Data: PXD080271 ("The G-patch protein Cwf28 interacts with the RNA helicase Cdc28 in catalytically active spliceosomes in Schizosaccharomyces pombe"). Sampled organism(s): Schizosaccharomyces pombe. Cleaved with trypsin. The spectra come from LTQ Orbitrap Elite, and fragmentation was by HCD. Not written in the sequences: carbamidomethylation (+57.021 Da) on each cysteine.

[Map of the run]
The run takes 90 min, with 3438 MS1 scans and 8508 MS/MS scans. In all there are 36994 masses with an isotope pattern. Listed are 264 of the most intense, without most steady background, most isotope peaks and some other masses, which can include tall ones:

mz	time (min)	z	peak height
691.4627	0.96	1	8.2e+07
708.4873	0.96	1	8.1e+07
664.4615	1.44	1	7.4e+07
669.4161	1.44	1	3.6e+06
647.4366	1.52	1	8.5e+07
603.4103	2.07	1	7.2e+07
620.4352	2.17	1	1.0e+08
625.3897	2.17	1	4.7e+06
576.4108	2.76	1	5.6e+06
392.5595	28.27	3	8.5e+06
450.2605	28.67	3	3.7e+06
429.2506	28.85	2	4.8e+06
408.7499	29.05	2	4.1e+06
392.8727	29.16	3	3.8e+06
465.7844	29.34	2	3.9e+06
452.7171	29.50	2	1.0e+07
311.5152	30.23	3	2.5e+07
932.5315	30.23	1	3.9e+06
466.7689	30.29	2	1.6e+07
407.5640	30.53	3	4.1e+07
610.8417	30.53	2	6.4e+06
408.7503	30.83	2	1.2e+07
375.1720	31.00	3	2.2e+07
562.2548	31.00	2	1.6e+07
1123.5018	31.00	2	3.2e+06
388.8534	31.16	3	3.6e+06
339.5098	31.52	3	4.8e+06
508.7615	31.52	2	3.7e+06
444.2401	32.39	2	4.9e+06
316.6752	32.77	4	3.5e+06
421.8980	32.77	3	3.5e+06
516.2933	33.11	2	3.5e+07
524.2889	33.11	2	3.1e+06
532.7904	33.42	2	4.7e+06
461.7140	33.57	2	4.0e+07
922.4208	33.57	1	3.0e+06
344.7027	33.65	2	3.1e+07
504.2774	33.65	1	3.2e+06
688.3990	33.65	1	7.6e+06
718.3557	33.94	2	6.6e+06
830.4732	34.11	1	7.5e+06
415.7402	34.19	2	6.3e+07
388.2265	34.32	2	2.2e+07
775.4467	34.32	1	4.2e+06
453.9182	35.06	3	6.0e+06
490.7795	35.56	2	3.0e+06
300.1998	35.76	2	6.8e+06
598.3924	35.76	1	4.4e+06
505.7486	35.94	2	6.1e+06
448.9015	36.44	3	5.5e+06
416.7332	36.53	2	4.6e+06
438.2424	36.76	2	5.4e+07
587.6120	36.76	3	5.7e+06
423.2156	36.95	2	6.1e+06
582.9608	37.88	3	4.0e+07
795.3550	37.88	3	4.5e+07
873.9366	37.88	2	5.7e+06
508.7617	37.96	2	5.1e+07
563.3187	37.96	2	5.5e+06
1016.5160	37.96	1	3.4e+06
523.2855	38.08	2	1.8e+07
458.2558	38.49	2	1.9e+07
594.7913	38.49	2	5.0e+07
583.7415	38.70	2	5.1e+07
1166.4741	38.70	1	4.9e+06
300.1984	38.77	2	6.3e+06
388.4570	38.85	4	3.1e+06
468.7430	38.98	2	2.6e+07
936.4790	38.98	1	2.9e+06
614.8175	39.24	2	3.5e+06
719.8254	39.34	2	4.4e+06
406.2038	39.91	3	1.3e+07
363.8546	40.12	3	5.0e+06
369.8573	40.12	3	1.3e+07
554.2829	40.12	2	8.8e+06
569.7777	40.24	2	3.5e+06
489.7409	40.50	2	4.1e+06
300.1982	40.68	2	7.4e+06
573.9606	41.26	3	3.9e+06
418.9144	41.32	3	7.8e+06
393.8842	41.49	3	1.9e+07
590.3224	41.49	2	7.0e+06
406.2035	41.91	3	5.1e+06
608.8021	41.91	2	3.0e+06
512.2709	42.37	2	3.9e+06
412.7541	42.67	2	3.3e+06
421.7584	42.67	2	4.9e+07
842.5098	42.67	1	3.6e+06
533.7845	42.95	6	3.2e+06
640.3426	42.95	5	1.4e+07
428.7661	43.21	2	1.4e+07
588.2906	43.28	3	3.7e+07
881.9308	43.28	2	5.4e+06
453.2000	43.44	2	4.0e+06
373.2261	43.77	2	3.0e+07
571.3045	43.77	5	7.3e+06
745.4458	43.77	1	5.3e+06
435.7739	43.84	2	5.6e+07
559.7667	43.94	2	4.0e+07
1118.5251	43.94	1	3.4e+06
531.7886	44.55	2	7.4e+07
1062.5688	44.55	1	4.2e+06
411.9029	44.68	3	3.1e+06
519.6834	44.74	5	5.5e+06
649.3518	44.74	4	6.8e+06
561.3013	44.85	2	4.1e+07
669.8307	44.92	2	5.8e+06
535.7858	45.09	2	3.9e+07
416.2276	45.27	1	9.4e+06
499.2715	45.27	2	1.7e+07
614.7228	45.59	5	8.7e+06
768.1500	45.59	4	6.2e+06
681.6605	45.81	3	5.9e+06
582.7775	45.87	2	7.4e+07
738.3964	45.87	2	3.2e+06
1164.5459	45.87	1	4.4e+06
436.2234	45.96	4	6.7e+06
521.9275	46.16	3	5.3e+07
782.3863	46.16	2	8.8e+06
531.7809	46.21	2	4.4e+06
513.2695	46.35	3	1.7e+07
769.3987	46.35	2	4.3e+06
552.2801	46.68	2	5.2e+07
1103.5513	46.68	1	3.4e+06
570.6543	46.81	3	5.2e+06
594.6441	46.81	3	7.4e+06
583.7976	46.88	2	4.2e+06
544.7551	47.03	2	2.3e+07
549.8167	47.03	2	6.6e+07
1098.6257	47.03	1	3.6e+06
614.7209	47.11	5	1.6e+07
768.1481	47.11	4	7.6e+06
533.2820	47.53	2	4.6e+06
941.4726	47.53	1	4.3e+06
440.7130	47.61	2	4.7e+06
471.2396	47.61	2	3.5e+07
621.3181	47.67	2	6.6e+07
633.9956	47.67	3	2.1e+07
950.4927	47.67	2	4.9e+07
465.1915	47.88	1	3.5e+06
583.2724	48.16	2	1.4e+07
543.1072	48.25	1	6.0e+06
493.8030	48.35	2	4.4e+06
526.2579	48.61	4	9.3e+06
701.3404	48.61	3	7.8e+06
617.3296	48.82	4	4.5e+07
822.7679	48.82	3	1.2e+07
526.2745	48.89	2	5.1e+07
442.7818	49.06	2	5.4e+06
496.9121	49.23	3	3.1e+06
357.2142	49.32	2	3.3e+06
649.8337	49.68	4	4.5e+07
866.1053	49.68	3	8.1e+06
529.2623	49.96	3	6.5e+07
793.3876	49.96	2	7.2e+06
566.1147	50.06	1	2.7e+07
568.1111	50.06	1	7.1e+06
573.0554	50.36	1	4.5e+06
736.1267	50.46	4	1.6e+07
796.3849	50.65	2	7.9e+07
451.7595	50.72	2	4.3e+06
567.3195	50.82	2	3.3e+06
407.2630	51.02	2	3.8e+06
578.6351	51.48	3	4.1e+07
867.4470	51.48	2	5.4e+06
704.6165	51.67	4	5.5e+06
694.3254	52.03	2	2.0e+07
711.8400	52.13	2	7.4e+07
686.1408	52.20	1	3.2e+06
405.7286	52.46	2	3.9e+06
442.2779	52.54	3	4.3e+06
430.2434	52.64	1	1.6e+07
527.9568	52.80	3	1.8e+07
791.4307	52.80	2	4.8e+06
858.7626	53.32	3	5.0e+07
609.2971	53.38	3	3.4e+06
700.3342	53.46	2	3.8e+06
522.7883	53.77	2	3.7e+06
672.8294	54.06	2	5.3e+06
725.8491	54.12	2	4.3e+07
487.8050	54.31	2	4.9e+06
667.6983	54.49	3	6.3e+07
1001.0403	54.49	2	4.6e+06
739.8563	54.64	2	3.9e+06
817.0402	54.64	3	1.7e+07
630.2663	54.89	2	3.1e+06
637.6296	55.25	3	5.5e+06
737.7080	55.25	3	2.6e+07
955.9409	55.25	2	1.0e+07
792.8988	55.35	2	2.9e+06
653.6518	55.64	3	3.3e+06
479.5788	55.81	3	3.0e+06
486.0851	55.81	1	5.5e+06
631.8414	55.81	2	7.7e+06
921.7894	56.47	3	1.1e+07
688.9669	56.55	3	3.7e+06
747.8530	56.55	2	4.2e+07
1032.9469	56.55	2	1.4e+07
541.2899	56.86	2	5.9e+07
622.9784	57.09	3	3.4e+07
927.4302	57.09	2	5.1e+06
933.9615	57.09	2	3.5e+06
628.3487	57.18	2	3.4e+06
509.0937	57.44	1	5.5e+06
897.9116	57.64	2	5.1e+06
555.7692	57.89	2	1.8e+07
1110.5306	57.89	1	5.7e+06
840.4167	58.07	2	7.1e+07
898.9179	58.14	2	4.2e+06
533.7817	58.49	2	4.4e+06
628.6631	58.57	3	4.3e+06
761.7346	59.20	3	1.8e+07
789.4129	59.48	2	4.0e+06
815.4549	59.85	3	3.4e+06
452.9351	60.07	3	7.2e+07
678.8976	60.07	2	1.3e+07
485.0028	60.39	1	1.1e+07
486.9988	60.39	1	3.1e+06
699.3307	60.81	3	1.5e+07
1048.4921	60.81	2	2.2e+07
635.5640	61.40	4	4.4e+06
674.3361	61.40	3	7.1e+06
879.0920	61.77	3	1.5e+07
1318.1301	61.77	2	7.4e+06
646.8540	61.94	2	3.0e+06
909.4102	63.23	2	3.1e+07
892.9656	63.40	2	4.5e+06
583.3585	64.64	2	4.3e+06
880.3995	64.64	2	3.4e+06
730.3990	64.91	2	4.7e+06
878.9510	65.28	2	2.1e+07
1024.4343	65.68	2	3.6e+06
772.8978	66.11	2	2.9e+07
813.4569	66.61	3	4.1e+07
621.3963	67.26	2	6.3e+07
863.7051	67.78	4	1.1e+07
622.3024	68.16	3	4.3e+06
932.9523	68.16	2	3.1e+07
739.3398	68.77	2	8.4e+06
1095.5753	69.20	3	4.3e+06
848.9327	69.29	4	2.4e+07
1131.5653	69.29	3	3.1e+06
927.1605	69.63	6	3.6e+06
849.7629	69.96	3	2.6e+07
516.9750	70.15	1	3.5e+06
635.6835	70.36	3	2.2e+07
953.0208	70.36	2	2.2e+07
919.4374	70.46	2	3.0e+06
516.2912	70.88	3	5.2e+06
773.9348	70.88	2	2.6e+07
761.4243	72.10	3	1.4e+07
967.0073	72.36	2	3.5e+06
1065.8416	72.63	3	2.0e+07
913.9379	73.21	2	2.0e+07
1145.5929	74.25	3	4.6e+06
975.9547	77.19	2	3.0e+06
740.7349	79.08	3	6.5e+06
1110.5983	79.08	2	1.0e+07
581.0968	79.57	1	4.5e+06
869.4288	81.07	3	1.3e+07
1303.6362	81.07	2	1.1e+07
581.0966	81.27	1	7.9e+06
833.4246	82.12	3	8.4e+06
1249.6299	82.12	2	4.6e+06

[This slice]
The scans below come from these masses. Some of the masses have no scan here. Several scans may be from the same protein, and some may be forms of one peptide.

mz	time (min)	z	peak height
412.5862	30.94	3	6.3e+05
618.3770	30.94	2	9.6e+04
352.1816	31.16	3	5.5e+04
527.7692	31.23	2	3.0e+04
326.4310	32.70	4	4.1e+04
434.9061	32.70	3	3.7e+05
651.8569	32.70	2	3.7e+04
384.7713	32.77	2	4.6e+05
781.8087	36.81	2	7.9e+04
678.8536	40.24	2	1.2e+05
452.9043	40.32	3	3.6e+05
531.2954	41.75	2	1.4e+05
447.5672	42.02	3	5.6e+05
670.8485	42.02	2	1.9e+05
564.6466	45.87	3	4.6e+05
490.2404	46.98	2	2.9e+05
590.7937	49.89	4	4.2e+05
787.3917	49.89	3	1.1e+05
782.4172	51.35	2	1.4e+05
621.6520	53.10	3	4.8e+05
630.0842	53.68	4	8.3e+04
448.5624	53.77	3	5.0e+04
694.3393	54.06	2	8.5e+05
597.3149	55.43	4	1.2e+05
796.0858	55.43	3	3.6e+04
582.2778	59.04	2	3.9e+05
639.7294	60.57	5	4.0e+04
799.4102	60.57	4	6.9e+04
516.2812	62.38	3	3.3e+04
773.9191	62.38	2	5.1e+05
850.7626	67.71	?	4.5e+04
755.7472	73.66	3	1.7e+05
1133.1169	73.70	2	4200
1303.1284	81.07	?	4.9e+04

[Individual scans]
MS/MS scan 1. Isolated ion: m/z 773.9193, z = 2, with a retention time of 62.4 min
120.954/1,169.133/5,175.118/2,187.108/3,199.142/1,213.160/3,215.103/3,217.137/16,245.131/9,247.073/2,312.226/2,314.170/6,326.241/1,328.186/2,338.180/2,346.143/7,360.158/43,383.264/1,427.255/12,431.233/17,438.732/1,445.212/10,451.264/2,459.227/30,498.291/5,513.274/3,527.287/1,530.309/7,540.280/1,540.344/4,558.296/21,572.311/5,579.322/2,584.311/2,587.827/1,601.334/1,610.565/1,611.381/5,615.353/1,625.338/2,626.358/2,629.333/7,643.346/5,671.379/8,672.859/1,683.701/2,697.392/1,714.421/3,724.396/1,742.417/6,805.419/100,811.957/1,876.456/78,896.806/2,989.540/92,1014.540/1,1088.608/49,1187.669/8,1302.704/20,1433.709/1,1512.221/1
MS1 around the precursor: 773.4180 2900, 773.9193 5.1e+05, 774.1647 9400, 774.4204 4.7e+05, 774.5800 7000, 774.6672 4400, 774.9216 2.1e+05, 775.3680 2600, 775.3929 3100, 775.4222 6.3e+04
Peak identities: 175.118 [y1], 187.108 [internal DV-28], 199.142 [internal VV], 213.160 [internal VL], 215.103 [internal DV], 217.137 [a2], 245.131 [b2], 247.073 [internal MD], 312.226 [internal VVL], 314.170 [internal DVV], 338.180 [y2], 346.143 [internal MDV], 360.158 [b3], 383.264 [internal VVLA], 427.255 [internal DVVL], 431.233 [a4], 438.732 [y7(2+)], 445.212 [internal MDVV], 451.264 [y3], 459.227 [b4], 540.280 [b5-18], 558.296 [b5], 579.322 [y4], 643.346 [y11-17(2+)], 671.379 [b6], 714.421 [a7], 742.417 [b7], 805.419 [y6], 876.456 [y7], 989.540 [y8], 1088.608 [y9], 1187.669 [y10], 1302.704 [y11]
Sequence: LMDVVLAPEQIYR
Certainty: 0.99
Runners-up: -
From: Pre-mRNA-splicing factor cwf10 (cwf10, O94316)

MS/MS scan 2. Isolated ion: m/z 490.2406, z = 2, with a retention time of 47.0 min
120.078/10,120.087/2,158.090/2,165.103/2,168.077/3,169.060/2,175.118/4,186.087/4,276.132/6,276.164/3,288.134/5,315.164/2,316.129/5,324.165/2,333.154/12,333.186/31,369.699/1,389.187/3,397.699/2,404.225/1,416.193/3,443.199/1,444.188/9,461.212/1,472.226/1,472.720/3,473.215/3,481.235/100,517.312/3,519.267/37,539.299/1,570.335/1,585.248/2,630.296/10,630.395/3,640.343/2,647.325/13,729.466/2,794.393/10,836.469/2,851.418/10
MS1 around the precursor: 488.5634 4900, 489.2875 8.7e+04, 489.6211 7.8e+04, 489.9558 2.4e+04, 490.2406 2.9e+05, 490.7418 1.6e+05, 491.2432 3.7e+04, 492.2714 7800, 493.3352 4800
Peak identities: 120.078 [F immonium], 158.090 [a2], 168.077 [b2-18], 169.060 [b2-17], 175.118 [y1], 186.087 [b2], 276.132 [internal FQ], 276.164 [y2], 315.164 [y5-18(2+)], 316.129 [b3-17], 324.165 [y5(2+)], 333.154 [b3], 333.186 [y3], 389.187 [y6-17(2+)], 397.699 [y6(2+)], 443.199 [b4-18], 444.188 [b4-17], 461.212 [b4], 473.215 [internal QWGT], 481.235 [p-18(2+)], 519.267 [y4], 630.296 [y5-17], 647.325 [y5], 794.393 [y6], 851.418 [y7]
Sequence: QGFQWGTR
Certainty: 0.99
Runners-up: -
From: Pre-mRNA-splicing factor cwf10 (cwf10, O94316)

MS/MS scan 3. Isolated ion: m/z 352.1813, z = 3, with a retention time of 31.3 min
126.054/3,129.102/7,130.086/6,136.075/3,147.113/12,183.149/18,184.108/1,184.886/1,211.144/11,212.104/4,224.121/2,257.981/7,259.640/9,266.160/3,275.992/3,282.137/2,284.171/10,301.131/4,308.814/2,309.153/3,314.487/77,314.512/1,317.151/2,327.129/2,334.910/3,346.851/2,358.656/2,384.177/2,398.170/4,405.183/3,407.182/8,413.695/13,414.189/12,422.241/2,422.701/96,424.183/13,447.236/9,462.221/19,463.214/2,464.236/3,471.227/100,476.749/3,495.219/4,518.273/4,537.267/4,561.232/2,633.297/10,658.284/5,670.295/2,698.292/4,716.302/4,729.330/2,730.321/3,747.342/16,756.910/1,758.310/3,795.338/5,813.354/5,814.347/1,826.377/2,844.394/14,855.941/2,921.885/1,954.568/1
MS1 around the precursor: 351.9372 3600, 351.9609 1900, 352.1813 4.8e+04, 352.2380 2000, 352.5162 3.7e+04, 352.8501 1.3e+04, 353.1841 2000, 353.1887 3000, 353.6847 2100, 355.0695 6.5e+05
Peak identities: 129.102 [y1-18], 130.086 [y1-17], 136.075 [Y immonium], 147.113 [y1], 183.149 [a2], 184.108 [internal PN-28], 211.144 [b2], 212.104 [internal PN], 224.121 [y3(2+)], 259.640 [y4(2+)], 266.160 [y2-18], 282.137 [y7(3+)], 284.171 [y2], 301.131 [internal YH], 314.487 [y8(3+)], 317.151 [y5(2+)], 327.129 [internal PND], 398.170 [internal PNDA], 413.695 [y7-18(2+)], 414.189 [y7-17(2+)], 422.241 [b4], 422.701 [y7(2+)], 424.183 [internal PPND], 447.236 [y3], 462.221 [y8-18(2+)], 471.227 [y8(2+)], 495.219 [internal PPNDA], 518.273 [y4], 537.267 [b5], 561.232 [internal PNDAY], 633.297 [y5], 658.284 [internal PPNDAY], 698.292 [internal PNDAYH], 729.330 [y6-18], 730.321 [y6-17], 747.342 [y6], 826.377 [y7-18], 844.394 [y7]
Sequence: LPPNDAYHK
Certainty: 0.99
Runners-up: -
From: Pre-mRNA-splicing factor cwf10 (cwf10, O94316)

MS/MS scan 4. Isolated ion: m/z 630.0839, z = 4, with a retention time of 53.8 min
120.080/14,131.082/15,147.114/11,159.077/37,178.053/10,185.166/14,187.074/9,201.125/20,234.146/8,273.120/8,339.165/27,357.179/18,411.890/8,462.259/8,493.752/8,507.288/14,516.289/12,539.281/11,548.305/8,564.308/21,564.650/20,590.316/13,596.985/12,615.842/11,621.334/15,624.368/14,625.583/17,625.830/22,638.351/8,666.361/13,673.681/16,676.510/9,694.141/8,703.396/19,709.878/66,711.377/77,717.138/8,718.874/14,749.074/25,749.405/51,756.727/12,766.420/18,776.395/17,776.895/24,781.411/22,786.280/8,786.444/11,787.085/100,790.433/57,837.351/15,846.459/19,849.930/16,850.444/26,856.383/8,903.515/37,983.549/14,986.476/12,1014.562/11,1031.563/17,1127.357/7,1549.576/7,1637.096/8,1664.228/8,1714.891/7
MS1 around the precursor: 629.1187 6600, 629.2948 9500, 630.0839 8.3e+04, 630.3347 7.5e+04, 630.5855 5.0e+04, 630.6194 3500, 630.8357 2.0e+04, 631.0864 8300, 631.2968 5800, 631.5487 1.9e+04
Peak identities: 131.082 [a2], 147.114 [y1], 159.077 [b2], 273.120 [b3], 493.752 [b9(2+)], 615.842 [y11(2+)], 625.583 [p-18(4+)], 625.830 [p-17(4+)], 638.351 [b6-17], 666.361 [y12(2+)], 673.681 [y18(3+)], 709.878 [y13(2+)], 711.377 [y19(3+)], 749.074 [y20(3+)], 749.405 [y20(3+) isotope], 766.420 [y14(2+)], 787.085 [y21(3+)], 986.476 [b9]
Sequence: GTNILRDDTLSTDVDKNVLNSVK
Certainty: 0.90
Runners-up: -
From: Pre-mRNA-splicing factor cwf10 (cwf10, O94316)

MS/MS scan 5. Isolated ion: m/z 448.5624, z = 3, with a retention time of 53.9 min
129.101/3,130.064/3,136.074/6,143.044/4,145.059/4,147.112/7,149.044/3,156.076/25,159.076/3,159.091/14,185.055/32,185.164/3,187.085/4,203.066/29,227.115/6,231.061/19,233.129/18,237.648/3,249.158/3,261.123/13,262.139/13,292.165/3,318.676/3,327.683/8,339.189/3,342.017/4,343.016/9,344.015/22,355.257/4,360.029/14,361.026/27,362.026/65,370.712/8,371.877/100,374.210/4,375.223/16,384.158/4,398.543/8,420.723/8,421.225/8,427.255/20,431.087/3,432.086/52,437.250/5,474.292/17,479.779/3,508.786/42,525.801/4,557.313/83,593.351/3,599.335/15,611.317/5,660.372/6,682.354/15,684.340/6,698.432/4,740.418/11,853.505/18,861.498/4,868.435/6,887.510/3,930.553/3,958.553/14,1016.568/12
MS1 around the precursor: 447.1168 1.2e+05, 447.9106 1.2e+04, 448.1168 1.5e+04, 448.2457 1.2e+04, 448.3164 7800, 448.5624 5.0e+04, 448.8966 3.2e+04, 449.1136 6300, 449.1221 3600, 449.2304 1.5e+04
Peak identities: 136.074 [Y immonium], 156.076 [y1], 203.066 [a2], 227.115 [y2], 231.061 [b2], 370.712 [y6(2+)], 371.877 [y9(3+)], 374.210 [internal PYI], 427.255 [y7(2+)], 437.250 [y4], 508.786 [y8(2+)], 557.313 [y9(2+)], 593.351 [y5], 740.418 [y6], 853.505 [y7], 1016.568 [y8]
Sequence: DDPYIFRPIAH
Certainty: 0.99
Runners-up: -
From: Pre-mRNA-splicing factor cwf10 (cwf10, O94316)

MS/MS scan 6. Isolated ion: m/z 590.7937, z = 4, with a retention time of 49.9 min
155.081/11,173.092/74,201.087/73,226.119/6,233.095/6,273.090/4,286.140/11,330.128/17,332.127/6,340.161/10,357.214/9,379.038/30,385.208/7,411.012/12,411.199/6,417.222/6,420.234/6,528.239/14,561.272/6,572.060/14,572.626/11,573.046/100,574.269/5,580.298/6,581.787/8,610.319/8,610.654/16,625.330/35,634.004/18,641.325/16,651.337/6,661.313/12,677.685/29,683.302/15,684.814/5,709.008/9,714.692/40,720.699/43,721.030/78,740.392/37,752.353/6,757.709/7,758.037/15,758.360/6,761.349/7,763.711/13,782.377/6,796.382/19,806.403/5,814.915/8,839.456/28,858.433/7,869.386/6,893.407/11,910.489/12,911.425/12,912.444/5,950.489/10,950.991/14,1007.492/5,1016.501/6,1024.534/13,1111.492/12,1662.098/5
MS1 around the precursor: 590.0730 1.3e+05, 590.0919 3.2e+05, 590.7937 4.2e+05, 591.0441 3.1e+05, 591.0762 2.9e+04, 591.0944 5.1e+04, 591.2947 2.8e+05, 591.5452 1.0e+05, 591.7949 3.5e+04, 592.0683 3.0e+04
Peak identities: 173.092 [a2], 201.087 [b2], 226.119 [internal PQ], 330.128 [b3], 332.127 [internal EMA], 340.161 [internal PQN], 411.199 [internal PQNA], 417.222 [y11(3+)], 420.234 [y7(2+)], 528.239 [y4], 572.626 [y15(3+)], 610.319 [y16(3+)], 610.654 [y16(3+) isotope], 625.330 [y11(2+)], 634.004 [y17(3+)], 641.325 [y5], 677.685 [y18(3+)], 720.699 [y19(3+)], 721.030 [y19(3+) isotope], 740.392 [y6], 752.353 [b14-18(2+)], 761.349 [b14(2+)], 763.711 [y20(3+)], 806.403 [y14-17(2+)], 814.915 [y14(2+)], 839.456 [y7], 858.433 [y15(2+)], 869.386 [b8], 910.489 [y8], 950.489 [y17(2+)], 950.991 [y17(2+) isotope], 1007.492 [y18-17(2+)], 1024.534 [y9], 1111.492 [b10]
Sequence: AEEMALSHLEPQNAVVLHEDK
Certainty: 0.99
Runners-up: -
From: Pre-mRNA-splicing factor cwf10 (cwf10, O94316)

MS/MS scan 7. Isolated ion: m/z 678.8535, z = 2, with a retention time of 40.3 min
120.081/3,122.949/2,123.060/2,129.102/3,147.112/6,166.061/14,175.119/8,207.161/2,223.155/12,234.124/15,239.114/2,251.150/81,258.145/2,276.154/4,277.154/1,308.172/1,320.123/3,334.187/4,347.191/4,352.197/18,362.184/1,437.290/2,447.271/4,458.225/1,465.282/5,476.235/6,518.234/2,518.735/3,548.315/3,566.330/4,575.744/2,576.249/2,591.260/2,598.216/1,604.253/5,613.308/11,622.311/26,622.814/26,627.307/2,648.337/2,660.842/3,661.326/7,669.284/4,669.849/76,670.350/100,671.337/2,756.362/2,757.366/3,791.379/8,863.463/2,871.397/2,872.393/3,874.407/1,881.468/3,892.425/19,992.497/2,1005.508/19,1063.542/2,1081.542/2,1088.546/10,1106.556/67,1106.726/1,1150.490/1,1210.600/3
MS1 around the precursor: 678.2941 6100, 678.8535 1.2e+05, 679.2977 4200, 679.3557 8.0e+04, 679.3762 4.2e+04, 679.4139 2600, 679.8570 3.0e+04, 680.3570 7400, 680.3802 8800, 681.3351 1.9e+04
Peak identities: 129.102 [y1-18], 147.112 [y1], 223.155 [a2], 239.114 [internal HT], 251.150 [b2], 258.145 [y2-18], 276.154 [y2], 334.187 [b3-18], 347.191 [y3], 352.197 [b3], 437.290 [a4], 447.271 [b4-18], 458.225 [y4-18], 465.282 [b4], 476.235 [y4], 548.315 [b5-18], 566.330 [b5], 591.260 [y5], 613.308 [y11-18(2+)], 622.311 [y11(2+)], 622.814 [y11(2+) isotope], 669.849 [p-18(2+)], 670.350 [p-18(2+) isotope], 791.379 [y7], 863.463 [b8-18], 874.407 [y8-18], 881.468 [b8], 892.425 [y8], 992.497 [b9-18], 1005.508 [y9], 1063.542 [b10-18], 1081.542 [b10], 1088.546 [y10-18], 1106.556 [y10], 1210.600 [b11]
Sequence: LHTLTISDEAEK
Certainty: 0.99
Runners-up: -
From: Pre-mRNA-splicing factor cwf10 (cwf10, O94316)

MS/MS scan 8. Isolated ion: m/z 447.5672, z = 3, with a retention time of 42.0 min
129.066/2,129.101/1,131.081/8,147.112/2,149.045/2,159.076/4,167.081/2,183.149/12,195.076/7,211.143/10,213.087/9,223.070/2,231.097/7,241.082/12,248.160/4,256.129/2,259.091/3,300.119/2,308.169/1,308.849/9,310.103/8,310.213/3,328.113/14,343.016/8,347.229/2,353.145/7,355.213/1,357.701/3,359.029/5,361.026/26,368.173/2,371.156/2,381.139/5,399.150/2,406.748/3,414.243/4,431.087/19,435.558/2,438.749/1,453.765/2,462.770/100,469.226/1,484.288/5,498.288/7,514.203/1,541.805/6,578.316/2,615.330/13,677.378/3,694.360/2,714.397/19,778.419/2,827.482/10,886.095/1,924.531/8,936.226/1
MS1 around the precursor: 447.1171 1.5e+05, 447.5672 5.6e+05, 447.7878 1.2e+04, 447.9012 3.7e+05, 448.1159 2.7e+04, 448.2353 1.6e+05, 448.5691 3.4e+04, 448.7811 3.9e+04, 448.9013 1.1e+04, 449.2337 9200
Peak identities: 129.101 [y1-18], 131.081 [internal SA-28], 147.112 [y1], 159.076 [internal SA], 183.149 [internal PL-28], 211.143 [internal PL], 231.097 [a2], 241.082 [b2-18], 248.160 [y2], 256.129 [internal SAP], 259.091 [b2], 308.169 [y5(2+)], 310.213 [internal PLV], 328.113 [b3-18], 347.229 [y3], 357.701 [y6(2+)], 368.173 [internal VMH], 399.150 [b4-18], 414.243 [y7(2+)], 453.765 [y8-18(2+)], 462.770 [y8(2+)], 484.288 [y4], 498.288 [y9(2+)], 541.805 [y10(2+)], 615.330 [y5], 677.378 [internal PLVMHV], 714.397 [y6], 827.482 [y7], 924.531 [y8]
Sequence: EESAPLVMHVTK
Certainty: 0.99
Runners-up: -
From: Pre-mRNA-splicing factor cwf10 (cwf10, O94316)

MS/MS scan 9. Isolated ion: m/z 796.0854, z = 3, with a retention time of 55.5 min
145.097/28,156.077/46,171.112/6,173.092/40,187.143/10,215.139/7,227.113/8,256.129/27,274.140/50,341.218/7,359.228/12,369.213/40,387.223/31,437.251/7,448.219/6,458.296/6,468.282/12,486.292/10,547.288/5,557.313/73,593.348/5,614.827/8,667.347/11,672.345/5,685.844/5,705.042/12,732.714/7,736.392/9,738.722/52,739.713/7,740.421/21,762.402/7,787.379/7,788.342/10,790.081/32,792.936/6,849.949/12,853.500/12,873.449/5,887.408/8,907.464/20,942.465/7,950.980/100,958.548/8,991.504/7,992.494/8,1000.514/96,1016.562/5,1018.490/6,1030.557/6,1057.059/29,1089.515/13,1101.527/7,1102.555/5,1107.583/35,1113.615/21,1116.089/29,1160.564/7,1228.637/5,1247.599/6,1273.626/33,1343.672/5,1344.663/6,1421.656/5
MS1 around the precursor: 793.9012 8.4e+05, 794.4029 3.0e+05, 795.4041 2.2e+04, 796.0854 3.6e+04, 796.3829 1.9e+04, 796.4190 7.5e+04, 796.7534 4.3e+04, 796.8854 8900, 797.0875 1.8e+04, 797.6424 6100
Against scan 5, the neutral mass is about 1042.57 Da heavier. Shared peaks include scan 5's y1, y2, y4, y5, y6, y7, y8 and y9(2+). Moved by the same mass: that scan's b2 to 1273.626 (b12 here).
Peak identities: 145.097 [a2], 156.077 [y1], 173.092 [b2], 187.143 [internal TI-28], 215.139 [internal TI], 227.113 [y2], 256.129 [b3-18], 274.140 [b3], 359.228 [a4], 369.213 [b4-18], 387.223 [b4], 437.251 [y4], 458.296 [a5], 468.282 [b5-18], 486.292 [b5], 557.313 [y9(2+)], 593.348 [y5], 614.827 [y10(2+)], 672.345 [y11(2+)], 685.844 [b13(2+)], 705.042 [y18(3+)], 736.392 [y12(2+)], 738.722 [y19(3+)], 740.421 [y6], 762.402 [y20(3+)], 790.081 [p-18(3+)], 792.936 [y13(2+)], 849.949 [y14(2+)], 853.500 [y7], 907.464 [y15(2+)], 942.465 [y16-17(2+)], 950.980 [y16(2+)], 991.504 [y17-18(2+)], 1000.514 [y17(2+)], 1016.562 [y8], 1057.059 [y18(2+)], 1107.583 [y19(2+)], 1113.615 [y9], 1116.089 [b20(2+)], 1228.637 [y10], 1273.626 [b12], 1343.672 [y11]
Sequence: TATIVSDNLKDDPYIFRPIAH
Certainty: 0.99
Runners-up: -
From: Pre-mRNA-splicing factor cwf10 (cwf10, O94316)

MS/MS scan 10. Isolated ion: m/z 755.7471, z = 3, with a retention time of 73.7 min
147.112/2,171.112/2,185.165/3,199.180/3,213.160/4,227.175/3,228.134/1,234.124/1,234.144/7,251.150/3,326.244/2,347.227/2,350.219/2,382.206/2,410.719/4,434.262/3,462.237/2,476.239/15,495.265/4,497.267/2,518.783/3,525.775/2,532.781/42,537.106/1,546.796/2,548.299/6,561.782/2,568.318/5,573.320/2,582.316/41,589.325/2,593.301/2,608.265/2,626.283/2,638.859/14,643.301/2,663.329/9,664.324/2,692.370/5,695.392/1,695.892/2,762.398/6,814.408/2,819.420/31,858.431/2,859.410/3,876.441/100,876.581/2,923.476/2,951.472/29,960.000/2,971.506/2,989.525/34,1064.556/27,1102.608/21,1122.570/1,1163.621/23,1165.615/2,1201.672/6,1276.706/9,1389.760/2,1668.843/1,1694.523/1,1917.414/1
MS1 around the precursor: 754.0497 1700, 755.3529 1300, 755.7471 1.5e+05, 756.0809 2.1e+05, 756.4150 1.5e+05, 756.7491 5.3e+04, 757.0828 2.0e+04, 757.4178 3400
Peak identities: 147.112 [y1], 171.112 [internal AV], 185.165 [internal LV-28], 199.180 [internal LL-28], 213.160 [internal LV], 227.175 [internal LL], 228.134 [internal GAV], 234.144 [y2], 251.150 [b2], 326.244 [internal LVL], 347.227 [y3], 350.219 [b3], 382.206 [b8(2+)], 410.719 [b9(2+)], 434.262 [y4], 476.239 [b10(2+)], 495.265 [y10(2+)], 532.781 [b11(2+)], 548.299 [y5], 582.316 [b12(2+)], 593.301 [b6], 638.859 [b13(2+)], 663.329 [y6], 692.370 [b7], 695.392 [b14(2+)], 695.892 [b14(2+) isotope], 762.398 [y7], 819.420 [y8], 858.431 [y9-18], 859.410 [y9-17], 876.441 [y9], 923.476 [a10], 951.472 [b10], 960.000 [b20(2+)], 971.506 [y10-18], 989.525 [y10], 1064.556 [b11], 1102.608 [y11], 1163.621 [b12], 1201.672 [y12], 1276.706 [b13]
Sequence: LHVDGAVAGMLVLLGGVDNSISK
Certainty: 0.99
Runners-up: -
From: Pre-mRNA-splicing factor cwf10 (cwf10, O94316)

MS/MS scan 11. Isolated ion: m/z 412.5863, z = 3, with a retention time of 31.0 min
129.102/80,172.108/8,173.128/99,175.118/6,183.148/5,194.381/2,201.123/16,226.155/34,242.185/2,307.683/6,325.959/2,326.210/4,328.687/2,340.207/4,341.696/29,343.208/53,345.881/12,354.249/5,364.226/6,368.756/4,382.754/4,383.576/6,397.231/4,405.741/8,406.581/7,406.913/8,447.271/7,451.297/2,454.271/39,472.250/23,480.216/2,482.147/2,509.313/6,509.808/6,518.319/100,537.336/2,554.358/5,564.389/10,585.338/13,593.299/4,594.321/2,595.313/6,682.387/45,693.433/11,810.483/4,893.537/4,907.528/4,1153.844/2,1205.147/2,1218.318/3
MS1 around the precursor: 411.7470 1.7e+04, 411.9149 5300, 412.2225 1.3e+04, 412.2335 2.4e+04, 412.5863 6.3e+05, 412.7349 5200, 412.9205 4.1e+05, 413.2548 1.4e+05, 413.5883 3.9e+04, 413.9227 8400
Peak identities: 172.108 [y3(2+)], 173.128 [a2], 175.118 [y1], 201.123 [b2], 226.155 [internal KP], 242.185 [internal IK], 326.210 [b6(2+)], 341.696 [y6(2+)], 343.208 [y3], 345.881 [y9(3+)], 354.249 [internal KPK], 382.754 [b7(2+)], 383.576 [y10(3+)], 397.231 [y7-17(2+)], 405.741 [y7(2+)], 406.581 [p-18(3+)], 406.913 [p-17(3+)], 447.271 [b8(2+)], 454.271 [y8(2+)], 472.250 [y4], 509.313 [y9-18(2+)], 509.808 [y9-17(2+)], 518.319 [y9(2+)], 537.336 [b5-17], 554.358 [b5], 585.338 [y5], 682.387 [y6], 810.483 [y7], 893.537 [b8], 907.528 [y8]
Sequence: SIKPKPLEPAR
Certainty: 0.99
Runners-up: -
From: Pre-mRNA-splicing factor cwf10 (cwf10, O94316)

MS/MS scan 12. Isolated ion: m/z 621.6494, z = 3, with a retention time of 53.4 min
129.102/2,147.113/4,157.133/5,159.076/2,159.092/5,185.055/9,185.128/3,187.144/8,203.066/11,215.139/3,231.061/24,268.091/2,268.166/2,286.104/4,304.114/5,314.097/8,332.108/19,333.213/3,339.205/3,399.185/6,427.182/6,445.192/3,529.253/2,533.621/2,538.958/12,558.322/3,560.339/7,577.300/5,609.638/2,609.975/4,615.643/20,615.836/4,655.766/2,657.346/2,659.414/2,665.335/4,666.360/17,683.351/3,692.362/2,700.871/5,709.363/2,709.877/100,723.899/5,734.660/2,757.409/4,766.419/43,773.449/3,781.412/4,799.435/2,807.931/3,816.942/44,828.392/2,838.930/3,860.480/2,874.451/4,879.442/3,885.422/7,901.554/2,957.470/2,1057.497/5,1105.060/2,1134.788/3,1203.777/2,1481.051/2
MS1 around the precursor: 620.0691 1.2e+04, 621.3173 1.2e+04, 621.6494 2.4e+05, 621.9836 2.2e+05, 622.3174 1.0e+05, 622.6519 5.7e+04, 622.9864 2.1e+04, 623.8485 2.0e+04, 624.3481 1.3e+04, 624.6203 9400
Relative to scan 4, this peptide measures about 654.38 Da lighter. The peaks in common include that scan's y1, y11(2+), y12(2+), y13(2+) and y14(2+).
Peak identities: 129.102 [y1-18], 147.113 [y1], 187.144 [internal TL-28], 203.066 [a2], 215.139 [internal TL], 231.061 [b2], 304.114 [a3], 314.097 [b3-18], 332.108 [b3], 333.213 [y3], 427.182 [b4-18], 445.192 [b4], 558.322 [y10(2+)], 560.339 [y5], 615.643 [p-18(3+)], 615.836 [y11(2+)], 659.414 [y6], 666.360 [y12(2+)], 700.871 [y13-18(2+)], 709.877 [y13(2+)], 757.409 [y14-18(2+)], 766.419 [y14(2+)], 773.449 [y7], 807.931 [y15-18(2+)], 816.942 [y15(2+)], 874.451 [y16(2+)], 901.554 [y8]
Sequence: DDTLSTDVDKNVLNSVK
Certainty: 0.99
Runners-up: -
From: Pre-mRNA-splicing factor cwf10 (cwf10, O94316)

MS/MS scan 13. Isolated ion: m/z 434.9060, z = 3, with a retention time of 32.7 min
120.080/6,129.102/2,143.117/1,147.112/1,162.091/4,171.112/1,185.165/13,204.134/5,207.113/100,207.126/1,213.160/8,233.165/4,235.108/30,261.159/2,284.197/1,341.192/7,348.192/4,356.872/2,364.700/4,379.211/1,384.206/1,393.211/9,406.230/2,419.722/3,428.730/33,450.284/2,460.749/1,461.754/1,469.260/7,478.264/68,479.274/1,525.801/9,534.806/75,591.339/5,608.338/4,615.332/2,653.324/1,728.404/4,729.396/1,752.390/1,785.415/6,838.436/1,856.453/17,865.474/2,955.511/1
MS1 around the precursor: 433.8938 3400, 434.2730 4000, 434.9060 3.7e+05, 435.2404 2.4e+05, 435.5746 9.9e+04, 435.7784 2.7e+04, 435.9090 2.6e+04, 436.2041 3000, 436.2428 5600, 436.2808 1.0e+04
Peak identities: 120.080 [F immonium], 129.102 [y1-18], 143.117 [internal VA-28], 147.112 [y1], 171.112 [internal VA], 185.165 [internal IV-28], 204.134 [y2], 207.113 [a2], 213.160 [internal IV], 233.165 [internal FI-28], 235.108 [b2], 261.159 [internal FI], 284.197 [internal IVA], 341.192 [y3], 348.192 [b3], 356.872 [y10(3+)], 364.700 [y6(2+)], 379.211 [internal AGHL], 393.211 [y7(2+)], 428.730 [y8(2+)], 478.264 [y9(2+)], 534.806 [y10(2+)], 591.339 [y5], 608.338 [y11(2+)], 785.415 [y7], 856.453 [y8]
Sequence: SFIVAGHLHHGK
Certainty: 0.99
Runners-up: -
From: Pre-mRNA-splicing factor cwf10 (cwf10, O94316)

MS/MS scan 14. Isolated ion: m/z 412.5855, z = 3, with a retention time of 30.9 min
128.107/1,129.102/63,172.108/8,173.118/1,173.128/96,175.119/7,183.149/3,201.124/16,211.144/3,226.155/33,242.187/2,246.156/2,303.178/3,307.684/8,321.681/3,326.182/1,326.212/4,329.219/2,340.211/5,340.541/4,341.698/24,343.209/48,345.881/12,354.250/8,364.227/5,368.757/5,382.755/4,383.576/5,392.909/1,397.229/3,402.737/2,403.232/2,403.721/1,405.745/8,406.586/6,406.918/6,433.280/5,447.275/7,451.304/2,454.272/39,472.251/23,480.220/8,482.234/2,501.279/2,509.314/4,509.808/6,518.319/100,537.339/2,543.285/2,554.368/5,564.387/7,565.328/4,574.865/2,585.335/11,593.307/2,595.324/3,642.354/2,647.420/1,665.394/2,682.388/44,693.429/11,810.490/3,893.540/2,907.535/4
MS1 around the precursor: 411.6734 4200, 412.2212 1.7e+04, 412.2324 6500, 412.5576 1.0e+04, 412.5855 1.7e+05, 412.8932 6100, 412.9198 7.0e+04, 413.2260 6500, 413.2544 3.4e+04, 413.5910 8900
The same precursor as scan 11 and at about the same time. Recurring here: scan 11's y6(2+), y7, y7(2+), y8, y8(2+), y9(2+), y9(3+) and y10(3+).
Peak identities: 172.108 [y3(2+)], 173.128 [a2], 175.119 [y1], 183.149 [internal PL-28], 201.124 [b2], 211.144 [internal PL], 226.155 [internal KP], 242.187 [internal IK], 246.156 [y2], 326.182 [y3-17], 326.212 [b6(2+)], 329.219 [b3], 341.698 [y6(2+)], 343.209 [y3], 345.881 [y9(3+)], 354.250 [internal KPK], 382.755 [b7(2+)], 383.576 [y10(3+)], 397.229 [y7-17(2+)], 405.745 [y7(2+)], 406.586 [p-18(3+)], 406.918 [p-18(3+) isotope], 447.275 [b8(2+)], 451.304 [internal KPKP], 454.272 [y8(2+)], 472.251 [y4], 509.314 [y9-18(2+)], 509.808 [y9-17(2+)], 518.319 [y9(2+)], 537.339 [b5-17], 554.368 [b5], 574.865 [y10(2+)], 585.335 [y5], 682.388 [y6], 810.490 [y7], 893.540 [b8], 907.535 [y8]
Sequence: SIKPKPLEPAR
Certainty: 0.99
Runners-up: -
From: Pre-mRNA-splicing factor cwf10 (cwf10, O94316)

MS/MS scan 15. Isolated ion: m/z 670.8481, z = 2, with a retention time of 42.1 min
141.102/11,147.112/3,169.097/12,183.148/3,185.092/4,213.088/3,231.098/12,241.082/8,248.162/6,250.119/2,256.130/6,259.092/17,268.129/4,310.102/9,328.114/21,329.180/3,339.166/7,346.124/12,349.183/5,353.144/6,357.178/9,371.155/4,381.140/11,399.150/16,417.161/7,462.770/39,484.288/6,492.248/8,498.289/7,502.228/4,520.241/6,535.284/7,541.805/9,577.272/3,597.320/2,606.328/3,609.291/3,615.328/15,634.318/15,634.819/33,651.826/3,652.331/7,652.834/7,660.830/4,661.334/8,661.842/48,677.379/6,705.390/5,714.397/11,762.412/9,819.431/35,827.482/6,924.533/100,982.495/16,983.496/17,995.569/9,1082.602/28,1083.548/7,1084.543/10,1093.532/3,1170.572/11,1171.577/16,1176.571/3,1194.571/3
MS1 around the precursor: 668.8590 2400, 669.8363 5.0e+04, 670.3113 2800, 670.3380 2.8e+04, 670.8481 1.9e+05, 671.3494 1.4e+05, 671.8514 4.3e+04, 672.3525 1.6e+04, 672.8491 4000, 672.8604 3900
Same neutral mass as scan 8, at another charge and at about the same time. Recurring here: scan 8's y4, y5, y6, y7, y8, y8(2+), y9(2+) and y10(2+).
Peak identities: 147.112 [y1], 231.098 [a2], 241.082 [b2-18], 248.162 [y2], 259.092 [b2], 328.114 [b3-18], 346.124 [b3], 399.150 [b4-18], 417.161 [b4], 462.770 [y8(2+)], 484.288 [y4], 498.289 [y9(2+)], 541.805 [y10(2+)], 597.320 [y5-18], 606.328 [y11(2+)], 609.291 [b6-18], 615.328 [y5], 661.842 [p-18(2+)], 677.379 [internal PLVMHV], 714.397 [y6], 827.482 [y7], 924.533 [y8], 995.569 [y9], 1082.602 [y10], 1093.532 [b10], 1176.571 [b11-18], 1194.571 [b11]
Sequence: EESAPLVMHVTK
Certainty: 0.99
Runners-up: -
From: Pre-mRNA-splicing factor cwf10 (cwf10, O94316)
Another precursor seems to contribute: APSTYGGGLSVSSR [z=2] - 169.097 [b2], 256.130 [b3], 349.183 [y3], 357.178 [b4], 520.241 [b5], 535.284 [y5], 705.390 [y7], 762.412 [y8], 819.431 [y9], 982.495 [y10], 1083.548 [y11], 1170.572 [y12]

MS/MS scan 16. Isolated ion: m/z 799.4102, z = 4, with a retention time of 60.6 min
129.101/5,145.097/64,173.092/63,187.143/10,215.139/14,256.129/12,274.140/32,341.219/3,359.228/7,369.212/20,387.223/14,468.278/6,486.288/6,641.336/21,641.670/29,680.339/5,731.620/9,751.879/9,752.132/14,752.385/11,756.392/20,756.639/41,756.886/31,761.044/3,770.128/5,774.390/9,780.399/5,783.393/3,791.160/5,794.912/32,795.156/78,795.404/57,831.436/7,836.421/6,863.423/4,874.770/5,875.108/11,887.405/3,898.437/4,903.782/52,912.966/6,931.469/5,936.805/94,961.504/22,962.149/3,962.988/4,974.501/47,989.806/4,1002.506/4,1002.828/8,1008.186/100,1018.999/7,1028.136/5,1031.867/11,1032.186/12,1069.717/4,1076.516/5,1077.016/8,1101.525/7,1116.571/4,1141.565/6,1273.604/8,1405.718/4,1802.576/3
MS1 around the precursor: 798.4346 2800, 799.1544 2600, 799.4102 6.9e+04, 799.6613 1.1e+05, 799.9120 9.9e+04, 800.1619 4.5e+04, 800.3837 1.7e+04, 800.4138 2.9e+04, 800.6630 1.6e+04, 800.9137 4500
Relative to scan 9, this peptide measures about 808.38 Da heavier. The peaks in common include that scan's b2, b3, b4, b5 and b12. Moved by the same mass, divided by the ion's charge: scan 9's y9(2+) to 961.504 (y16(2+) here), y10(2+) to 1018.999 (y17(2+) here), y11(2+) to 1076.516 (y18(2+) here), y18(3+) to 974.501 (y25(3+) here), y19(3+) to 1008.186 (y26(3+) here).
Peak identities: 129.101 [y1-18], 145.097 [a2], 173.092 [b2], 187.143 [internal TI-28], 215.139 [internal TI], 256.129 [b3-18], 274.140 [b3], 359.228 [a4], 369.212 [b4-18], 387.223 [b4], 468.278 [b5-18], 486.288 [b5], 641.336 [y16(3+)], 641.670 [y16(3+) isotope], 756.392 [y26(4+)], 756.639 [y26(4+) isotope], 756.886 [y26(4+) 2nd isotope], 794.912 [p-18(4+)], 795.156 [p-17(4+)], 795.404 [p-17(4+) isotope], 831.436 [y14(2+)], 836.421 [y21(3+)], 874.770 [y22(3+)], 875.108 [y22(3+) isotope], 898.437 [b9-17], 903.782 [y23(3+)], 912.966 [y15(2+)], 936.805 [y24(3+)], 961.504 [y16(2+)], 974.501 [y25(3+)], 1008.186 [y26(3+)], 1018.999 [y17(2+)], 1031.867 [y27(3+)], 1076.516 [y18(2+)], 1077.016 [y18(2+) isotope], 1141.565 [b11-17], 1273.604 [b12]
Sequence: TATIVSDNLKDDPYIFRPIAHMSESVFK
Certainty: 0.90
Runners-up: -
From: Pre-mRNA-splicing factor cwf10 (cwf10, O94316)

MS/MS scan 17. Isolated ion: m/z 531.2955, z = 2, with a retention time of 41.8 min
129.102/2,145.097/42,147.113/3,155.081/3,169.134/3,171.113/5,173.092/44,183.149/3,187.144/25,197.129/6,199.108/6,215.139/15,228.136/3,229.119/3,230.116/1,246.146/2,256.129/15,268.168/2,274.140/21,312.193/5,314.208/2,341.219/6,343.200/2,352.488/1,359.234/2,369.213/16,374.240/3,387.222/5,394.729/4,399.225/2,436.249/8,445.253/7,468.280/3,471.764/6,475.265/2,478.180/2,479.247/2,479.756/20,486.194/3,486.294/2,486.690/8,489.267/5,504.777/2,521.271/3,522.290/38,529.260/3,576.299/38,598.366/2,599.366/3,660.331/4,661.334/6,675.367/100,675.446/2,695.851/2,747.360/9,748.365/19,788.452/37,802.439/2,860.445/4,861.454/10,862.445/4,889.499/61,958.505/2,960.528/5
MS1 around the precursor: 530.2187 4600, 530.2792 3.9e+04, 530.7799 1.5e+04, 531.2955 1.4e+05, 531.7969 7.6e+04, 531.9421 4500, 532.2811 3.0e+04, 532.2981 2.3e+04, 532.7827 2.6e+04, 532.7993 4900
Against scan 9, this peptide measures about 1324.66 Da lighter. The peaks in common include that scan's b2, b3, b4 and b5. Moved by the same mass, divided by the ion's charge: that scan's y18(2+) to 394.729 (y7(2+) here), y19(2+) to 445.253 (y8(2+) here).
Peak identities: 129.102 [y1-18], 145.097 [a2], 147.113 [y1], 155.081 [b2-18], 173.092 [b2], 187.144 [internal TI-28], 197.129 [internal TI-18], 215.139 [internal TI], 228.136 [internal NL], 246.146 [a3], 256.129 [b3-18], 274.140 [b3], 314.208 [internal TIV], 369.213 [b4-18], 374.240 [y3], 387.222 [b4], 394.729 [y7(2+)], 436.249 [y8-18(2+)], 445.253 [y8(2+)], 468.280 [b5-18], 471.764 [y9-18(2+)], 486.294 [b5], 489.267 [y4], 522.290 [p-18(2+)], 576.299 [y5], 675.367 [y6], 788.452 [y7], 889.499 [y8], 960.528 [y9]
Sequence: TATIVSDNLK
Certainty: 0.99
Runners-up: -
From: Pre-mRNA-splicing factor cwf10 (cwf10, O94316)
Another precursor seems to contribute: TPISGELEGR [z=2] - 199.108 [b2], 312.193 [b3], 399.225 [b4], 660.331 [y6], 747.360 [y7], 860.445 [y8]

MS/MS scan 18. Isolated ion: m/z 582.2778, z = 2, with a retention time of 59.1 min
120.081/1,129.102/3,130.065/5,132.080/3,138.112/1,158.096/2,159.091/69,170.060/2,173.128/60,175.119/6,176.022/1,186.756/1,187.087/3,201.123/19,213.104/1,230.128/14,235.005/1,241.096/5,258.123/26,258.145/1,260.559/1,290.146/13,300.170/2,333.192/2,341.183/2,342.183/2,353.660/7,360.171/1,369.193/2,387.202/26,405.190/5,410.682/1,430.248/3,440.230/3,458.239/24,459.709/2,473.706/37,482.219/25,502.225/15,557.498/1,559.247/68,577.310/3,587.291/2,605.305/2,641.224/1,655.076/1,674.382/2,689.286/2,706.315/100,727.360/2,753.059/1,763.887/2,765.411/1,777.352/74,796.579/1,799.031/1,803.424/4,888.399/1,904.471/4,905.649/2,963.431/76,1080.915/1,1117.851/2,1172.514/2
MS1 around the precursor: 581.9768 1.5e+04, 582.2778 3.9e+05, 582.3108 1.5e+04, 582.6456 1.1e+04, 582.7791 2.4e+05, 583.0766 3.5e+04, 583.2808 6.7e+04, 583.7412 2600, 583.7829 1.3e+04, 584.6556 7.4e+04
Peak identities: 120.081 [F immonium], 159.091 [W immonium], 173.128 [a2], 175.119 [y1], 201.123 [b2], 230.128 [internal WA-28], 258.123 [internal WA], 290.146 [y2], 300.170 [internal IW], 353.660 [y6(2+)], 369.193 [b3-18], 387.202 [b3], 405.190 [internal WAF], 440.230 [b4-18], 458.239 [b4], 473.706 [y8-17(2+)], 482.219 [y8(2+)], 502.225 [y4], 559.247 [y5], 577.310 [a5], 587.291 [b5-18], 605.305 [b5], 689.286 [y6-17], 706.315 [y6], 777.352 [y7], 963.431 [y8]
Sequence: SIWAFGPDDR
Certainty: 0.99
Runners-up: -
From: Pre-mRNA-splicing factor cwf10 (cwf10, O94316)

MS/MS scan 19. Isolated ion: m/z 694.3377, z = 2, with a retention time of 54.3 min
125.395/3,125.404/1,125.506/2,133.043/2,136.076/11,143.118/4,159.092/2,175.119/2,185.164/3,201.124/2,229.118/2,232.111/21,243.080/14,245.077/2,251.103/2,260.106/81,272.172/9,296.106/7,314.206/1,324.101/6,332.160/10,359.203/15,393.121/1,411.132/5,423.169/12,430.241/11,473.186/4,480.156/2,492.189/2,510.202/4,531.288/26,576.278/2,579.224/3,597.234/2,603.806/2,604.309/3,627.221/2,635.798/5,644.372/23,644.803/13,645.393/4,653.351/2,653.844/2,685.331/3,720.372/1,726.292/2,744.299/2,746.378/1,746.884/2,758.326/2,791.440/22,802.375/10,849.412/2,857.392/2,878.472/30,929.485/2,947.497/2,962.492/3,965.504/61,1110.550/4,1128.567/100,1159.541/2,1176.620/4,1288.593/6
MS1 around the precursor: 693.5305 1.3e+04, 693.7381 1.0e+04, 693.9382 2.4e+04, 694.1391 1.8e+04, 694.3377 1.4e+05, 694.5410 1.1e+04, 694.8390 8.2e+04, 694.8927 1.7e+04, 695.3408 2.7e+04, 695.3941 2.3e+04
Peak identities: 133.043 [C(cam) immonium], 136.076 [Y immonium], 175.119 [y1], 232.111 [a2], 251.103 [internal YS], 260.106 [b2], 272.172 [y2], 296.106 [internal CY-28], 324.101 [internal CY], 359.203 [y3], 393.121 [internal CYS-18], 411.132 [internal CYS], 423.169 [b3], 430.241 [y4], 492.189 [b4-18], 510.202 [b4], 531.288 [y5], 579.224 [b5-18], 597.234 [b5], 635.798 [y11-18(2+)], 644.372 [y6], 644.803 [y11(2+)], 685.331 [p-18(2+)], 726.292 [b6-18], 744.299 [b6], 791.440 [y7], 857.392 [b7], 878.472 [y8], 947.497 [y9-18], 965.504 [y9], 1110.550 [y10-18], 1128.567 [y10], 1288.593 [y11]
Sequence: VCYSSFLTASPR
Certainty: 0.99
Runners-up: -
From: Pre-mRNA-splicing factor cwf10 (cwf10, O94316)

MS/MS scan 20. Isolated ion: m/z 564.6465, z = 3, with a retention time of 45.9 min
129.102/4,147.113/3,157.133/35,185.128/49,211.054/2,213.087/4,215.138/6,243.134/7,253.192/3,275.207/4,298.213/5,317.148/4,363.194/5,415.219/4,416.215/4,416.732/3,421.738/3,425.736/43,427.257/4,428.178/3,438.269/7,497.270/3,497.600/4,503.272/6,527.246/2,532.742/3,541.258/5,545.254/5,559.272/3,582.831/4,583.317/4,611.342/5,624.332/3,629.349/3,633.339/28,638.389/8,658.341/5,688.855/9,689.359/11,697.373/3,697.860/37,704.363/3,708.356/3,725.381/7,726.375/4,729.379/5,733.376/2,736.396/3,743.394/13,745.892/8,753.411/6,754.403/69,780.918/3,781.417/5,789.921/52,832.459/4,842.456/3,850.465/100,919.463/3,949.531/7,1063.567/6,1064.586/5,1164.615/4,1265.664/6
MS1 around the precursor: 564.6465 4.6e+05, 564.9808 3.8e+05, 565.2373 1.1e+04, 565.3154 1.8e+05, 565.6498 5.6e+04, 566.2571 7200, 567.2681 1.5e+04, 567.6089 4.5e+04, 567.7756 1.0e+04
Peak identities: 129.102 [y1-18], 147.113 [y1], 157.133 [a2], 185.128 [b2], 213.087 [internal PD], 215.138 [internal IE-28], 243.134 [internal IE], 275.207 [y2], 298.213 [b3], 317.148 [internal TTN], 415.219 [internal AIET], 416.215 [internal TTNV], 416.732 [y7-18(2+)], 425.736 [y7(2+)], 427.257 [b4], 438.269 [y3], 503.272 [y13(3+)], 611.342 [b6-18], 624.332 [y11-18(2+)], 629.349 [b6], 633.339 [y11(2+)], 638.389 [y5], 688.855 [y12-18(2+)], 689.359 [y12-18(2+) isotope], 697.860 [y12(2+)], 704.363 [internal PDTVYK], 725.381 [b7-18], 726.375 [b7-17], 736.396 [y6-17], 743.394 [b7], 745.892 [y13-17(2+)], 753.411 [y6], 754.403 [y13(2+)], 780.918 [y14-18(2+)], 781.417 [y14-17(2+)], 789.921 [y14(2+)], 832.459 [y7-18], 842.456 [b8], 850.465 [y7], 949.531 [y8], 1063.567 [y9], 1164.615 [y10], 1265.664 [y11]
Sequence: IAIETTNVPDTVYKK
Certainty: 0.99
Runners-up: -
From: Pre-mRNA-splicing factor cwf10 (cwf10, O94316)

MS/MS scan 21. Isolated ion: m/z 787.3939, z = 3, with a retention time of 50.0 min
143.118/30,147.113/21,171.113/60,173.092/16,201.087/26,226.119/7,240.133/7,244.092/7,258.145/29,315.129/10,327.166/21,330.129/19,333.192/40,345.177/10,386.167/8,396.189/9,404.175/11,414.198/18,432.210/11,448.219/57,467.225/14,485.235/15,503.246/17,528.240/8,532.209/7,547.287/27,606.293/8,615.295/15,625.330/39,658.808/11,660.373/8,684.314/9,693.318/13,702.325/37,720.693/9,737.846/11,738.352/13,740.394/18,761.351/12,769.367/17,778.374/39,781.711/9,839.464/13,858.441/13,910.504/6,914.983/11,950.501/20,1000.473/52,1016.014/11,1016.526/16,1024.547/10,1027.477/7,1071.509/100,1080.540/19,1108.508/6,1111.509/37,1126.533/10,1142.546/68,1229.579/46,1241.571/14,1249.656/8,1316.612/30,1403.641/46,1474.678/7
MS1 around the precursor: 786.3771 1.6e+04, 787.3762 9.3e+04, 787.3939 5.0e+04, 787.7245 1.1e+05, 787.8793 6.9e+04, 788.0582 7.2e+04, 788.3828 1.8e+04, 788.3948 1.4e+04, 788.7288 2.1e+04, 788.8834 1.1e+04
The same neutral mass as scan 6, at another charge and at about the same time. Recurring here: scan 6's y6, y7, y8, y9, y11(2+), y15(2+), y17(2+) and y19(3+).
Peak identities: 147.113 [y1], 173.092 [a2], 201.087 [b2], 330.129 [b3], 467.225 [internal SHLE], 528.240 [y4], 532.209 [b5], 625.330 [y11(2+)], 720.693 [y19(3+)], 740.394 [y6], 761.351 [b14(2+)], 781.711 [p-17(3+)], 839.464 [y7], 858.441 [y15(2+)], 910.504 [y8], 914.983 [y16(2+)], 950.501 [y17(2+)], 1016.014 [y18(2+)], 1024.547 [y9], 1080.540 [y19(2+)], 1111.509 [b10], 1249.656 [y11]
Sequence: AEEMALSHLEPQNAVVLHEDK
Certainty: 0.90
Runners-up: -
From: Pre-mRNA-splicing factor cwf10 (cwf10, O94316)

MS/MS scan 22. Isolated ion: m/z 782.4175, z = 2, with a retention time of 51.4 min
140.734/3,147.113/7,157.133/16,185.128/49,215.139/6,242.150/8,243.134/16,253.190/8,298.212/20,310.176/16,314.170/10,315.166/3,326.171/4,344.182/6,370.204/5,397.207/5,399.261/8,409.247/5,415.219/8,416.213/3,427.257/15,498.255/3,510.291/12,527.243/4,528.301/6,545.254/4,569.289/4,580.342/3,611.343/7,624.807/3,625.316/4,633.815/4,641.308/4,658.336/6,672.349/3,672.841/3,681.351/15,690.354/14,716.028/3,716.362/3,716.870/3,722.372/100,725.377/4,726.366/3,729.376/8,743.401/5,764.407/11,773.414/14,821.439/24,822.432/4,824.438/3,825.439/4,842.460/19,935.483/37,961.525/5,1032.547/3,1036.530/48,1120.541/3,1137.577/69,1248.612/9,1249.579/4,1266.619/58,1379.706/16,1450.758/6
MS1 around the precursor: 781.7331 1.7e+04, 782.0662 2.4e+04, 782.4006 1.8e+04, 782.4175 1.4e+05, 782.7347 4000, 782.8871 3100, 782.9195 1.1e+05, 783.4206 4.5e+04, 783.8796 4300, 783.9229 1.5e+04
Against scan 20, the neutral mass is about 128.10 Da lighter. Shared peaks include scan 20's b2, b3, b4, b8 and y1. Moved by the same mass: scan 20's y3 to 310.176 (y2 here), y5 to 510.291 (y4 here), y6 to 625.316 (y5 here), y7 to 722.372 (y6 here), y8 to 821.439 (y7 here).
Peak identities: 147.113 [y1], 157.133 [a2], 185.128 [b2], 215.139 [internal IE-28], 243.134 [internal IE], 298.212 [b3], 310.176 [y2], 314.170 [internal AIE], 315.166 [internal TNV], 326.171 [internal IET-18], 344.182 [internal IET], 399.261 [a4], 409.247 [y3], 415.219 [internal AIET], 416.213 [internal TTNV], 427.257 [b4], 510.291 [y4], 528.301 [b5], 569.289 [y10(2+)], 611.343 [b6-18], 624.807 [y11-18(2+)], 625.316 [y5], 633.815 [y11(2+)], 681.351 [y12-18(2+)], 690.354 [y12(2+)], 716.870 [y13-18(2+)], 722.372 [y6], 725.377 [b7-18], 726.366 [b7-17], 773.414 [p-18(2+)], 821.439 [y7], 825.439 [b8-17], 842.460 [b8], 935.483 [y8], 1036.530 [y9], 1120.541 [y10-17], 1137.577 [y10], 1248.612 [y11-18], 1266.619 [y11], 1379.706 [y12]
Sequence: IAIETTNVPDTVYK
Certainty: 0.99
Runners-up: -
From: Pre-mRNA-splicing factor cwf10 (cwf10, O94316)

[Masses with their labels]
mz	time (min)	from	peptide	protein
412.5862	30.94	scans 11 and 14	SIKPKPLEPAR	cwf10
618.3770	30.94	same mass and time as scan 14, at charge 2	SIKPKPLEPAR	cwf10
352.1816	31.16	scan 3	LPPNDAYHK	cwf10
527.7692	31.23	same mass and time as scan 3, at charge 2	LPPNDAYHK	cwf10
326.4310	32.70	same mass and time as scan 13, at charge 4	SFIVAGHLHHGK	cwf10
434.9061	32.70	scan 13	SFIVAGHLHHGK	cwf10
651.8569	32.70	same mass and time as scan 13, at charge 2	SFIVAGHLHHGK	cwf10
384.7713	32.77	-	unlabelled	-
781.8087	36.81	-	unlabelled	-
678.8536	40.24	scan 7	LHTLTISDEAEK	cwf10
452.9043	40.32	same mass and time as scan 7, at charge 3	LHTLTISDEAEK	cwf10
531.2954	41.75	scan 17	TATIVSDNLK	cwf10
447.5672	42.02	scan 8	EESAPLVMHVTK	cwf10
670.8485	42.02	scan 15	EESAPLVMHVTK	cwf10
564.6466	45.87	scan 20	IAIETTNVPDTVYKK	cwf10
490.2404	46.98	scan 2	QGFQWGTR	cwf10
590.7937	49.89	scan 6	AEEMALSHLEPQNAVVLHEDK	cwf10
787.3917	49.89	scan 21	AEEMALSHLEPQNAVVLHEDK	cwf10
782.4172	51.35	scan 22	IAIETTNVPDTVYK	cwf10
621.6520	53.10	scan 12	DDTLSTDVDKNVLNSVK	cwf10
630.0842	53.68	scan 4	GTNILRDDTLSTDVDKNVLNSVK	cwf10
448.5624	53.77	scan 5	DDPYIFRPIAH	cwf10
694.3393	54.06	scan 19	VCYSSFLTASPR	cwf10
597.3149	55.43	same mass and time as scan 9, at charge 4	TATIVSDNLKDDPYIFRPIAH	cwf10
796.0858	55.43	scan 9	TATIVSDNLKDDPYIFRPIAH	cwf10
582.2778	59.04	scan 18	SIWAFGPDDR	cwf10
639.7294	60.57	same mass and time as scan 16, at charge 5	TATIVSDNLKDDPYIFRPIAHMSESVFK	cwf10
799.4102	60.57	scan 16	TATIVSDNLKDDPYIFRPIAHMSESVFK	cwf10
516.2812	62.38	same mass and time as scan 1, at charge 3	LMDVVLAPEQIYR	cwf10
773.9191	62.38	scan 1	LMDVVLAPEQIYR	cwf10
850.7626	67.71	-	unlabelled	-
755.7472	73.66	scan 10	LHVDGAVAGMLVLLGGVDNSISK	cwf10
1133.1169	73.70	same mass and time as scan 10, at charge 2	LHVDGAVAGMLVLLGGVDNSISK	cwf10
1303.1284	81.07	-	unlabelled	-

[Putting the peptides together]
- Scans 1, 2, 3, 4, 5, 6, 7, 8, 9, 10, 11, 12, 13, 14, 15, 16, 17, 18, 19, 20, 21 and 22: 19 peptides of Pre-mRNA-splicing factor cwf10 (cwf10, O94316). These scans cover residues 55-75, 114-128, 143-154, 281-289, 392-403, 483-494, 553-603, 745-777, 782-789, 805-817, 829-840 and 929-939 of its 984 residues.